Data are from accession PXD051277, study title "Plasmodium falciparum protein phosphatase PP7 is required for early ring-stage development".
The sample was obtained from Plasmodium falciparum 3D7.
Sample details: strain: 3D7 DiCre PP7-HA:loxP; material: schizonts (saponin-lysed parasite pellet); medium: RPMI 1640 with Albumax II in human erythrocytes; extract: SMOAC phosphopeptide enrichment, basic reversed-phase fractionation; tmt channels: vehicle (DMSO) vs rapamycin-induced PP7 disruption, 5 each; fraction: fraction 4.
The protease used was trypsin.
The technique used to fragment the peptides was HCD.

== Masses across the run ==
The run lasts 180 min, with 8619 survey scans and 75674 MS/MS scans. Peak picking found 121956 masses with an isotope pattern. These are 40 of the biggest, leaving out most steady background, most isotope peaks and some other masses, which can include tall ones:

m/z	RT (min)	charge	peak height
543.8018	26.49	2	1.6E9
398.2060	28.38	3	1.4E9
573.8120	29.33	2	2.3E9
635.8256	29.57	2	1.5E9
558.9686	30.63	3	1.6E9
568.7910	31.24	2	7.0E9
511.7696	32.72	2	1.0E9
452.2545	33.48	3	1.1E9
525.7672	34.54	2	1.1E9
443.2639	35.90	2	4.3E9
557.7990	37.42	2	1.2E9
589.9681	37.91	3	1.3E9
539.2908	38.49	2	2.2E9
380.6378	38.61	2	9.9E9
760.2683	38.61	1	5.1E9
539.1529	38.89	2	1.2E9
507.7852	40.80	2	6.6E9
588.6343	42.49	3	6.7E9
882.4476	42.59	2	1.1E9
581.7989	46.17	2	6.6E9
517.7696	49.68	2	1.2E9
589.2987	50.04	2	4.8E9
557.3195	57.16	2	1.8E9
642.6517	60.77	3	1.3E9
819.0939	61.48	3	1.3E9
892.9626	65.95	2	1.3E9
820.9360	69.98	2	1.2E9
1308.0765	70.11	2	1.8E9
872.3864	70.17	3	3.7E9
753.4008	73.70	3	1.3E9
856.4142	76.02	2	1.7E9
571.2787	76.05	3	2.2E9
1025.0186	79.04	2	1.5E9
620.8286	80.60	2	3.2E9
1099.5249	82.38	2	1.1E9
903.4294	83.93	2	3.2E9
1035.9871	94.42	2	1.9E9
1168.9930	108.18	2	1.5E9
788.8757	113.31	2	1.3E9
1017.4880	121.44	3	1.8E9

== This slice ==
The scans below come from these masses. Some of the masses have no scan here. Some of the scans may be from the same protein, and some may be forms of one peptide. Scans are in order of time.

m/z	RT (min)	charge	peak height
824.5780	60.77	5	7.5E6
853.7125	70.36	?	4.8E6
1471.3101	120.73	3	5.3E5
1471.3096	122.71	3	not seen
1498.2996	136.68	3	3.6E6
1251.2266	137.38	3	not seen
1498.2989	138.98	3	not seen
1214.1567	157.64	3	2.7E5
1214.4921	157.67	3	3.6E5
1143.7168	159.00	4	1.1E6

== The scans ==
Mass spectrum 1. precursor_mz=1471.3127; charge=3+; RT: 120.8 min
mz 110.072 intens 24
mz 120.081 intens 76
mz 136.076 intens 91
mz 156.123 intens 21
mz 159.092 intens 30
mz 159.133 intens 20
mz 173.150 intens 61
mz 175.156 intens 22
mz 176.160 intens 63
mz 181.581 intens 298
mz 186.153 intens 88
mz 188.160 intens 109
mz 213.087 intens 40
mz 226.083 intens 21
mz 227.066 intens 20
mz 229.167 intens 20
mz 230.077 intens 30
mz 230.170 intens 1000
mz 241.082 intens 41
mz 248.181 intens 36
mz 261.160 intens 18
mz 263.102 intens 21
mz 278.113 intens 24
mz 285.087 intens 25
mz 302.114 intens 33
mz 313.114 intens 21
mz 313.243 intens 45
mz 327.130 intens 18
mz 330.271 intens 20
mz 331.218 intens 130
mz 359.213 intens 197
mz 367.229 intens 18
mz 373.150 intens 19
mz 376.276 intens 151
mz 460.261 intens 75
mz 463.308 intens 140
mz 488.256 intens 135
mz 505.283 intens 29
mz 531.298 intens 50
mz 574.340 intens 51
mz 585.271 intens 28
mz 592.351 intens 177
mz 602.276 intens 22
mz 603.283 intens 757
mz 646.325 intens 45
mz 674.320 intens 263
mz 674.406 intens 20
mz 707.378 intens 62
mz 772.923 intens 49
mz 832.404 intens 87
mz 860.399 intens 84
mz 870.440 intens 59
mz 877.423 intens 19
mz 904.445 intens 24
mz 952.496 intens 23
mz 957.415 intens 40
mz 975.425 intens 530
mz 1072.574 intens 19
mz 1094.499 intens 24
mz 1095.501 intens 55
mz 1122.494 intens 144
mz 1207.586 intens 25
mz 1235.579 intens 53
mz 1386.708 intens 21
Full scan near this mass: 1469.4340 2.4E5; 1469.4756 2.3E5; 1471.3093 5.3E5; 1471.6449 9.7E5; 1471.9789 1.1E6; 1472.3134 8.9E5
Match: (tmt)-EEDAWDFLYNDNTEEDNQES(ph)DTTNK(tmt)YDESK(tmt)
Reliability: 30%
Not ruled out: (tmt)-EEDAWDFLYNDNTEEDNQESDT(ph)TNK(tmt)YDESK(tmt) (15%); (tmt)-EEDAWDFLY(ph)NDNTEEDNQESDTTNK(tmt)YDESK(tmt) (15%); (tmt)-EEDAWDFLYNDNT(ph)EEDNQESDTTNK(tmt)YDESK(tmt) (15%); none of these (25%)
These differ only in where the modification sits.
Peak labels for the first candidate: y1 376.28 | y2 463.31 | y3 592.35 | y4 707.38 | y5 870.44 | b1 359.21 | b2 488.26 | b3 603.28 | b4 674.32 | b5 860.40 | b6 975.43 | b7 1122.49 | b8 1235.58 | y3-H2O 574.34 | b3-H2O 585.27 | b6-H2O 957.42 | a1 331.22 | a2 460.26 | a4 646.33 | a5 832.40 | a7 1094.50 | a8 1207.59 | internal-ND 230.08 | internal-FL 261.16 | internal-DF 263.10 | internal-YN 278.11 | internal-WD 302.11 | internal-DAW 373.15 | internal-TTNK(tmt) 674.41 | imm(F) 120.08 | imm(Y) 136.08 | imm(W) 159.09 | cleaved tag 230.17

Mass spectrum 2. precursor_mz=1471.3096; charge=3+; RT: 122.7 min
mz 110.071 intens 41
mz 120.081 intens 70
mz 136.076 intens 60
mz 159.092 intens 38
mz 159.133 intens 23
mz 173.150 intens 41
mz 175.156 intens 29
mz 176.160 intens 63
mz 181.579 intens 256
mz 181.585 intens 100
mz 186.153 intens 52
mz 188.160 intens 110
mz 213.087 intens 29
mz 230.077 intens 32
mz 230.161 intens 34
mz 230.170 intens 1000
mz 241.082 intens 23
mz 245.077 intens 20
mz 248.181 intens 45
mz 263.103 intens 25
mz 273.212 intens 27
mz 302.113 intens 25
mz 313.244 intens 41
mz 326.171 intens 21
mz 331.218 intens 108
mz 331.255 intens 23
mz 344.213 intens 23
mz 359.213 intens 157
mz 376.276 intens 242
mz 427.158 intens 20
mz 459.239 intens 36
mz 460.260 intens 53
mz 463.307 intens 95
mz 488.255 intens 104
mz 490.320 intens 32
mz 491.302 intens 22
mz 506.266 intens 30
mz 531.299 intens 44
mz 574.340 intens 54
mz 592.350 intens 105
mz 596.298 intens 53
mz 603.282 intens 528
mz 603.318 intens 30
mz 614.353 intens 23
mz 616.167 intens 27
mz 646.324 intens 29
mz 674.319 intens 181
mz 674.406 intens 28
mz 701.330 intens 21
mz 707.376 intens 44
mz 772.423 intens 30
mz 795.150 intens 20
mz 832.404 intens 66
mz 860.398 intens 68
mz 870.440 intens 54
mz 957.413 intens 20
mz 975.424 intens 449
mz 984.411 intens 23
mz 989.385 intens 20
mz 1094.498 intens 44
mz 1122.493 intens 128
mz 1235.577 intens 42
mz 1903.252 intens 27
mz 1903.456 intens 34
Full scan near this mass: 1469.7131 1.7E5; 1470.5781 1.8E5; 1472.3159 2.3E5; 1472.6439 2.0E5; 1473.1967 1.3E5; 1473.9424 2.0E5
Match: (tmt)-EEDAWDFLYNDNTEEDNQES(ph)DTTNK(tmt)YDESK(tmt)
Reliability: 45%
Not ruled out: (tmt)-EEDAWDFLY(ph)NDNTEEDNQESDTTNK(tmt)YDESK(tmt) (25%); (tmt)-EEDAWDFLYNDNT(ph)EEDNQESDTTNK(tmt)YDESK(tmt) (20%)
These differ only in where the modification sits.
Peak labels for the first candidate: y1 376.28 | y2 463.31 | y3 592.35 | y4 707.38 | y5 870.44 | y6++ 614.35 | y9++ 772.42 | b1 359.21 | b2 488.26 | b3 603.28 | b4 674.32 | b5 860.40 | b6 975.42 | b7 1122.49 | b8 1235.58 | y3-H2O 574.34 | b6-H2O 957.41 | a1 331.22 | a2 460.26 | a4 646.32 | a5 832.40 | a7 1094.50 | internal-ND 230.08 | internal-ED 245.08 | internal-DF 263.10 | internal-WD 302.11 | internal-TTNK(tmt) 674.41 | imm(F) 120.08 | imm(Y) 136.08 | imm(W) 159.09 | cleaved tag 230.17

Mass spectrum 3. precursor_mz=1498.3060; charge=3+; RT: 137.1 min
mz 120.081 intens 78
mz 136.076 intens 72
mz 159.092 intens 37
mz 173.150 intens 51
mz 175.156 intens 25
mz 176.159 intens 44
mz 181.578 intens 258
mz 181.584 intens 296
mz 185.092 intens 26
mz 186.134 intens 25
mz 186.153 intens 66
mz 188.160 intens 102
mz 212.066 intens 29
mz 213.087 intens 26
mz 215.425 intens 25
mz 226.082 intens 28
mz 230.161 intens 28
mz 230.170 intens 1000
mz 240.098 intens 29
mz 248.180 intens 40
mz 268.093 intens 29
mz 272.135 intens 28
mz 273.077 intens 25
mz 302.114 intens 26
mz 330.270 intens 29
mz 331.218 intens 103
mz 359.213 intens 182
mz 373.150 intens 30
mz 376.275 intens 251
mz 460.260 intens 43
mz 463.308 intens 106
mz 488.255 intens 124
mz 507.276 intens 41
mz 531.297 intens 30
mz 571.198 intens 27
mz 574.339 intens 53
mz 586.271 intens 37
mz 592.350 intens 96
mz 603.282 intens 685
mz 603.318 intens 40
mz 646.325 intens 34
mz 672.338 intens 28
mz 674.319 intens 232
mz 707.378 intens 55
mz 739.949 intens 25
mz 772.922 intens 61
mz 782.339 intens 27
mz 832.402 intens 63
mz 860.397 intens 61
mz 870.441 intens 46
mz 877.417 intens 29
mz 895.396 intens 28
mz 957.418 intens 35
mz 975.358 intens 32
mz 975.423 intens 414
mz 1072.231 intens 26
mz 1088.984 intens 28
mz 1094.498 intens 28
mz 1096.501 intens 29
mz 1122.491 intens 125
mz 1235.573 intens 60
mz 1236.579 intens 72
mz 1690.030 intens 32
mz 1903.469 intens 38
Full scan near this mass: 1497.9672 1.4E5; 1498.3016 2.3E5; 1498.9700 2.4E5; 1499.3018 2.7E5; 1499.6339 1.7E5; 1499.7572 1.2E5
Match: (tmt)-EEDAWDFLYNDNT(ph)EEDNQES(ph)DTTNK(tmt)YDESK(tmt) selected as M+1
Reliability: 20%
Not ruled out: (tmt)-EEDAWDFLY(ph)NDNTEEDNQES(ph)DTTNK(tmt)YDESK(tmt) selected as M+1 (15%); (tmt)-EEDAWDFLYNDNT(ph)EEDNQESDT(ph)TNK(tmt)YDESK(tmt) selected as M+1 (10%); (tmt)-EEDAWDFLYNDNTEEDNQES(ph)DT(ph)TNK(tmt)YDESK(tmt) selected as M+1 (10%); none of these (45%)
These differ only in where the modification sits.
Peak labels for the first candidate: y1 376.28 | y2 463.31 | y3 592.35 | y4 707.38 | y5 870.44 | b1 359.21 | b2 488.26 | b3 603.28 | b4 674.32 | b5 860.40 | b6 975.42 | b7 1122.49 | b8 1235.57 | y3-H2O 574.34 | y17-H3PO4++ 1236.58 | b6-H2O 957.42 | a1 331.22 | a2 460.26 | a4 646.33 | a5 832.40 | a7 1094.50 | internal-WD 302.11 | internal-DAW 373.15 | imm(F) 120.08 | imm(Y) 136.08 | imm(W) 159.09 | cleaved tag 230.17

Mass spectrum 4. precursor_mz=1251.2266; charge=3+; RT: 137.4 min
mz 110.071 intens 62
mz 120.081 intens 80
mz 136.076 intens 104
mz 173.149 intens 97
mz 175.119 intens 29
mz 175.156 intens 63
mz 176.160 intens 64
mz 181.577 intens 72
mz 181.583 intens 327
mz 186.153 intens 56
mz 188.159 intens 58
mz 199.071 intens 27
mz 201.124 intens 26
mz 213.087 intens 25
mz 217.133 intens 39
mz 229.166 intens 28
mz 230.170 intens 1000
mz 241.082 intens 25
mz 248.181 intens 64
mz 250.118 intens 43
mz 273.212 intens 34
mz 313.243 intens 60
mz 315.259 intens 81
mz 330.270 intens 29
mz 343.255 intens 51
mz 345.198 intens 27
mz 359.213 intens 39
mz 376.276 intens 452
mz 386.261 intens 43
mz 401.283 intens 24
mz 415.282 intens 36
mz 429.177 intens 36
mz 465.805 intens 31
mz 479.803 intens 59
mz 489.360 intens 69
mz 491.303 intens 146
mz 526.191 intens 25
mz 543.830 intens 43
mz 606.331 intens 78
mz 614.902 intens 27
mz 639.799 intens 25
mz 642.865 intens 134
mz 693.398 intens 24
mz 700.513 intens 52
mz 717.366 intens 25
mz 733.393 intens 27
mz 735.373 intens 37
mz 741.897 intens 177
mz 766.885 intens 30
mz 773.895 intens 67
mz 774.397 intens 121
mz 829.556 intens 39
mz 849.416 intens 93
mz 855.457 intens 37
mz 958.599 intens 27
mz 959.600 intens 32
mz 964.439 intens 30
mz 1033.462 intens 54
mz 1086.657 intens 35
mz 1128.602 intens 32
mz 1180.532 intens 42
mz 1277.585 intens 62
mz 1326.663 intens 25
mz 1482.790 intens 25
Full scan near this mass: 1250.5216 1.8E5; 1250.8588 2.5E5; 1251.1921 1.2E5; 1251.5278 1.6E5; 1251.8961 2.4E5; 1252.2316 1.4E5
Match: (tmt)-IK(tmt)EEQM(ox)DM(ox)DINYFDNPFS(ph)DNEDDK(tmt)
Reliability: 99%
Peak labels: y1 376.28 | y2 491.30 | y3 606.33 | y4 735.37 | y5 849.42 | y6 964.44 | b1 343.26 | b2 700.51 | b3 829.56 | b3++ 415.28 | b4 958.60 | b4++ 479.80 | b5 1086.66 | b5++ 543.83 | y4-H2O 717.37 | y7-H3PO4 1033.46 | y8-H3PO4 1180.53 | y9-H3PO4 1277.59 | a1 315.26 | imm(F) 120.08 | imm(Y) 136.08 | cleaved tag 230.17 | b4 iso1 959.60

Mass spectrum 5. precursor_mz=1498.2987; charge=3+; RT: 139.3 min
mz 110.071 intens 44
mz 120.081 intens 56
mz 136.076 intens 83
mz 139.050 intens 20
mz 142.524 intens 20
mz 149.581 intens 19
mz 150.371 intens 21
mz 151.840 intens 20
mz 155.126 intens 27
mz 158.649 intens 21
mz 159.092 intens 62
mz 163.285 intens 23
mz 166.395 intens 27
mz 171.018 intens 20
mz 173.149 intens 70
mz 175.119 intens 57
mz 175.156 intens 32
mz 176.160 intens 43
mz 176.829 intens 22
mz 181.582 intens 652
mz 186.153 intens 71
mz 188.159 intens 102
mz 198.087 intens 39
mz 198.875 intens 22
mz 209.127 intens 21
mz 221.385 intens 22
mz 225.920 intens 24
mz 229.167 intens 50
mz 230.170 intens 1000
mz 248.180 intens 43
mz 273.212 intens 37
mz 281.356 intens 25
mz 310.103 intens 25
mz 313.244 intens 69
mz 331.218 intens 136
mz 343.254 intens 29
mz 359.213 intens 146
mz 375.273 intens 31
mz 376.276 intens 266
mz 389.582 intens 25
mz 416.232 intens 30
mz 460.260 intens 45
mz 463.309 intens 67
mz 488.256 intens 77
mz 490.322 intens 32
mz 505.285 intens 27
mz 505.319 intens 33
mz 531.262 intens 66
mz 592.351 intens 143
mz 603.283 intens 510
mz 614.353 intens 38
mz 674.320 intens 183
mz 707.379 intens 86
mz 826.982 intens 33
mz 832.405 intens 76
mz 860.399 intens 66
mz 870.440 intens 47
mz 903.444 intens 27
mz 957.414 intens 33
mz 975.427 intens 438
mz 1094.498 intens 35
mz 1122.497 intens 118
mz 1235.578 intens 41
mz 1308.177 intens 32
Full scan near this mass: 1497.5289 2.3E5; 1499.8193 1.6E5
Match: (tmt)-EEDAWDFLYNDNTEEDNQES(ph)DT(ph)TNK(tmt)YDESK(tmt) selected as M+1
Reliability: 15%
Not ruled out: (tmt)-EEDAWDFLY(ph)NDNTEEDNQES(ph)DTTNK(tmt)YDESK(tmt) selected as M+1 (15%); (tmt)-EEDAWDFLYNDNT(ph)EEDNQES(ph)DTTNK(tmt)YDESK(tmt) selected as M+1 (15%); (tmt)-EEDAWDFLYNDNTEEDNQES(ph)DTT(ph)NK(tmt)YDESK(tmt) selected as M+1 (10%); none of these (45%)
These differ only in where the modification sits.
Peak labels for the first candidate: y1 376.28 | y2 463.31 | y3 592.35 | y4 707.38 | y5 870.44 | y6++ 614.35 | b1 359.21 | b2 488.26 | b3 603.28 | b4 674.32 | b5 860.40 | b6 975.43 | b7 1122.50 | b8 1235.58 | b6-H2O 957.41 | a1 331.22 | a2 460.26 | a5 832.41 | a7 1094.50 | imm(F) 120.08 | imm(Y) 136.08 | imm(W) 159.09 | cleaved tag 230.17

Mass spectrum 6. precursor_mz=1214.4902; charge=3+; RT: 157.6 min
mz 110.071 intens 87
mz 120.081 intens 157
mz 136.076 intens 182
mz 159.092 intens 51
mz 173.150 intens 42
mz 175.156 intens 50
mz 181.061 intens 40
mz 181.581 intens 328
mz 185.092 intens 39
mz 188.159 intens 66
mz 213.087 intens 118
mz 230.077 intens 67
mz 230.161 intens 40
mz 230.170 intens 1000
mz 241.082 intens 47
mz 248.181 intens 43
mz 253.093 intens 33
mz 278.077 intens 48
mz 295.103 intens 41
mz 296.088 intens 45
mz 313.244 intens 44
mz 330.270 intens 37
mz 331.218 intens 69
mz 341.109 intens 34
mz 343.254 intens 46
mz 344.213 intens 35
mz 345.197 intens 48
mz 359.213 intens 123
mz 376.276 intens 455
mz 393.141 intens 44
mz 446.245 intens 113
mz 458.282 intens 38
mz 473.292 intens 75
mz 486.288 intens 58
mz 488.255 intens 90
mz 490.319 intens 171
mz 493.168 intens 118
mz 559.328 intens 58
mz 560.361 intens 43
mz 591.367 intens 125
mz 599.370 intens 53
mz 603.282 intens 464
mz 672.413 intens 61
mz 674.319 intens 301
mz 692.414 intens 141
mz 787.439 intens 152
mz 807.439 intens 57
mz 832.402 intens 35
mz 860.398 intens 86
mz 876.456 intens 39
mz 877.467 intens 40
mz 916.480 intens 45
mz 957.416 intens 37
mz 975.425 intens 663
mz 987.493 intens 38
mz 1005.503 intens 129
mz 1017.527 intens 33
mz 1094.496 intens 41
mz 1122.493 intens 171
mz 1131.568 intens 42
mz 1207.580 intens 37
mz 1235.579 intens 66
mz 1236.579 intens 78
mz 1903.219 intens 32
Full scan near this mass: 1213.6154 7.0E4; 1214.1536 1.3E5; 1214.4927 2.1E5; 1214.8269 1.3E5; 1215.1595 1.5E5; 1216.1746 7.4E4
Match: (tmt)-EEDAWDFLY(ph)NDNTEEDNQES(ph)DTTNK(tmt) selected as M+1
Reliability: 50%
Not ruled out: (tmt)-EEDAWDFLYNDNT(ph)EEDNQES(ph)DTTNK(tmt) selected as M+1 (45%)
These differ only in where the modification sits.
Peak labels for the first candidate: y1 376.28 | y2 490.32 | y3 591.37 | y4 692.41 | y5 807.44 | b1 359.21 | b2 488.26 | b3 603.28 | b4 674.32 | b5 860.40 | b6 975.43 | b7 1122.49 | b8 1235.58 | y2-NH3 473.29 | y6-H3PO4 876.46 | y7-H3PO4 1005.50 | b6-H2O 957.42 | a1 331.22 | a5 832.40 | a7 1094.50 | a8 1207.58 | internal-ND 230.08 | imm(F) 120.08 | imm(Y) 136.08 | imm(W) 159.09 | cleaved tag 230.17 | y6-H3PO4 iso1 877.47 | b8 iso1 1236.58

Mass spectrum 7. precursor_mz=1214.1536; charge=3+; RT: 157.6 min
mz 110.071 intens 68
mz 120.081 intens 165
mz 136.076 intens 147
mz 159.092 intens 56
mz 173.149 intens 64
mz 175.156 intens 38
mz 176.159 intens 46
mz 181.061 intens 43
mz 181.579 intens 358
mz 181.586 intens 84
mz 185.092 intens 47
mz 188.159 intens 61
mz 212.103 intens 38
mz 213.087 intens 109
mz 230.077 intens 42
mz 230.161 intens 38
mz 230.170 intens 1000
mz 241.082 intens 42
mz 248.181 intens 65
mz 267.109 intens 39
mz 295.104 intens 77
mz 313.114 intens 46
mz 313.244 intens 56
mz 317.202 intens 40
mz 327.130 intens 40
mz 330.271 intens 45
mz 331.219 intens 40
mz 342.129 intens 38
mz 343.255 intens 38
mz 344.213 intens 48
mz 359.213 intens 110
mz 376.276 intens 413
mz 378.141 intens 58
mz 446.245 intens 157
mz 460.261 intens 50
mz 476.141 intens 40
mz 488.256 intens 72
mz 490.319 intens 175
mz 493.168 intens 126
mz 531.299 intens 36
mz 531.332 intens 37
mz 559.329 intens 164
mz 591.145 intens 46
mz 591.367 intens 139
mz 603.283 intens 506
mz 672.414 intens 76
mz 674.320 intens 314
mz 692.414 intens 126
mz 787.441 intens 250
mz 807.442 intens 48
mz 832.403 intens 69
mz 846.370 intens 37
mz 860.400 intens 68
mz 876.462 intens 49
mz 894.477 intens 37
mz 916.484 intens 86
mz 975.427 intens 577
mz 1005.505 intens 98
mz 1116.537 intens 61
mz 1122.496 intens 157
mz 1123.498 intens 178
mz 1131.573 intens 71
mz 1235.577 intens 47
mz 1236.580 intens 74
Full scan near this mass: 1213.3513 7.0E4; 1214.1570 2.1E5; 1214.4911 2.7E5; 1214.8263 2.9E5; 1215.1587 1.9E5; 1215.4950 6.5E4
Match: (tmt)-EEDAWDFLY(ph)NDNTEEDNQES(ph)DTTNK(tmt)
Reliability: 50%
Not ruled out: (tmt)-EEDAWDFLYNDNT(ph)EEDNQES(ph)DTTNK(tmt) (40%); (tmt)-EEDAWDFLY(ph)NDNT(ph)EEDNQESDTTNK(tmt) (10%)
These differ only in where the modification sits.
Peak labels for the first candidate: y1 376.28 | y2 490.32 | y3 591.37 | y4 692.41 | y5 807.44 | b1 359.21 | b2 488.26 | b3 603.28 | b4 674.32 | b5 860.40 | b6 975.43 | b7 1122.50 | b8 1235.58 | y6-H3PO4 876.46 | y7-H3PO4 1005.51 | a1 331.22 | a2 460.26 | a5 832.40 | internal-ND 230.08 | imm(F) 120.08 | imm(Y) 136.08 | imm(W) 159.09 | cleaved tag 230.17 | b7 iso1 1123.50

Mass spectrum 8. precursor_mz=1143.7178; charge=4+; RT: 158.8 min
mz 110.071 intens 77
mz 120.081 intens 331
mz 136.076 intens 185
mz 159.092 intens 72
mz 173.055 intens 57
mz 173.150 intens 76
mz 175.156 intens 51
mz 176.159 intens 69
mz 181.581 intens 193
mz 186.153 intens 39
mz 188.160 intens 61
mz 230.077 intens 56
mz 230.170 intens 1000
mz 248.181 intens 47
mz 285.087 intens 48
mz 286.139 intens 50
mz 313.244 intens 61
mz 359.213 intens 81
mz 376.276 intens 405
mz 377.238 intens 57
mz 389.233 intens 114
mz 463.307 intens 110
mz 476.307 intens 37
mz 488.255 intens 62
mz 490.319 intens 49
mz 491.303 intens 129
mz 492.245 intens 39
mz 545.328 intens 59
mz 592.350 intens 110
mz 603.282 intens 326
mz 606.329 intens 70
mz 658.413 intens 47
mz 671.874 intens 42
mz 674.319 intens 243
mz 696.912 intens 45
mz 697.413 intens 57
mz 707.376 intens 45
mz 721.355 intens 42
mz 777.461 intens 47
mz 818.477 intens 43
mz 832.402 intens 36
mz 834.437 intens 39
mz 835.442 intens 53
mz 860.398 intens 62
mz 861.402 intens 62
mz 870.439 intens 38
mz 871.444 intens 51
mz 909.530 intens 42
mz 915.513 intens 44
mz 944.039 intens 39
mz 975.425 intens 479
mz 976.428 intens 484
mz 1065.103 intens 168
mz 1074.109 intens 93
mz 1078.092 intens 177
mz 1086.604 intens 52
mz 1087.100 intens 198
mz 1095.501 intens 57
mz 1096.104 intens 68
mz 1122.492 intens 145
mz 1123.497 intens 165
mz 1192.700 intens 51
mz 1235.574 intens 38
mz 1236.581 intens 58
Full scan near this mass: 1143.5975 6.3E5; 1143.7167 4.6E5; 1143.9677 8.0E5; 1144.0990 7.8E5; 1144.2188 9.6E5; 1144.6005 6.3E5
Match: (tmt)-EEDAWDFLY(ph)NDNT(ph)EEDNQES(ph)DTTNK(tmt)YDESK(tmt)
Reliability: 25%
Not ruled out: (tmt)-EEDAWDFLY(ph)NDNT(ph)EEDNQESDT(ph)TNK(tmt)YDESK(tmt) (10%); (tmt)-EEDAWDFLY(ph)NDNTEEDNQES(ph)DT(ph)TNK(tmt)YDESK(tmt) (10%); (tmt)-EEDAWDFLYNDNT(ph)EEDNQES(ph)DT(ph)TNK(tmt)YDESK(tmt) (5%); none of these (50%)
These differ only in where the modification sits.
Peak labels for the first candidate: y1 376.28 | y2 463.31 | y3 592.35 | y4 707.38 | y5 870.44 | b1 359.21 | b2 488.26 | b3 603.28 | b4 674.32 | b5 860.40 | b6 975.43 | b7 1122.49 | b8 1235.57 | y17-H3PO4++ 1236.58 | a5 832.40 | imm(F) 120.08 | imm(Y) 136.08 | imm(W) 159.09 | cleaved tag 230.17 | b5 iso1 861.40 | b6 iso1 976.43 | b7 iso1 1123.50

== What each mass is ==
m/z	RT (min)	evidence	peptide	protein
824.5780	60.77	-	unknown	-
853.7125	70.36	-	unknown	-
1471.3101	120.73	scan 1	(tmt)-EEDAWDFLYNDNTEEDNQES(ph)DTTNK(tmt)YDESK(tmt) (only a guess)	U4/U6.U5 tri-snRNP-associated protein 1, putative (O97303), if the peptide is right
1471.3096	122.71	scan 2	(tmt)-EEDAWDFLYNDNTEEDNQES(ph)DTTNK(tmt)YDESK(tmt) (site uncertain)	U4/U6.U5 tri-snRNP-associated protein 1, putative (O97303)
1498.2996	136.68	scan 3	(tmt)-EEDAWDFLYNDNT(ph)EEDNQES(ph)DTTNK(tmt)YDESK(tmt) selected as M+1 (only a guess)	U4/U6.U5 tri-snRNP-associated protein 1, putative (O97303), if the peptide is right
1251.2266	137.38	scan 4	(tmt)-IK(tmt)EEQM(ox)DM(ox)DINYFDNPFS(ph)DNEDDK(tmt)	U4/U6.U5 tri-snRNP-associated protein 1, putative (O97303)
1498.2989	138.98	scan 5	(tmt)-EEDAWDFLYNDNTEEDNQES(ph)DT(ph)TNK(tmt)YDESK(tmt) selected as M+1 (only a guess)	U4/U6.U5 tri-snRNP-associated protein 1, putative (O97303), if the peptide is right
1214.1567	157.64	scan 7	(tmt)-EEDAWDFLY(ph)NDNTEEDNQES(ph)DTTNK(tmt) (site uncertain)	U4/U6.U5 tri-snRNP-associated protein 1, putative (O97303)
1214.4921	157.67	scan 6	(tmt)-EEDAWDFLY(ph)NDNTEEDNQES(ph)DTTNK(tmt) selected as M+1 (site uncertain)	U4/U6.U5 tri-snRNP-associated protein 1, putative (O97303)
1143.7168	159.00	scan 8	(tmt)-EEDAWDFLY(ph)NDNT(ph)EEDNQES(ph)DTTNK(tmt)YDESK(tmt) (only a guess)	U4/U6.U5 tri-snRNP-associated protein 1, putative (O97303), if the peptide is right

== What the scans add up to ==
- Scans 2, 4, 6 and 7: 3 peptides of U4/U6.U5 tri-snRNP-associated protein 1, putative (PF3D7_0323700, O97303). These scans cover residues 312-341 and 383-406 of its 693 residues. Scans 1, 3, 5 and 8 may belong here too.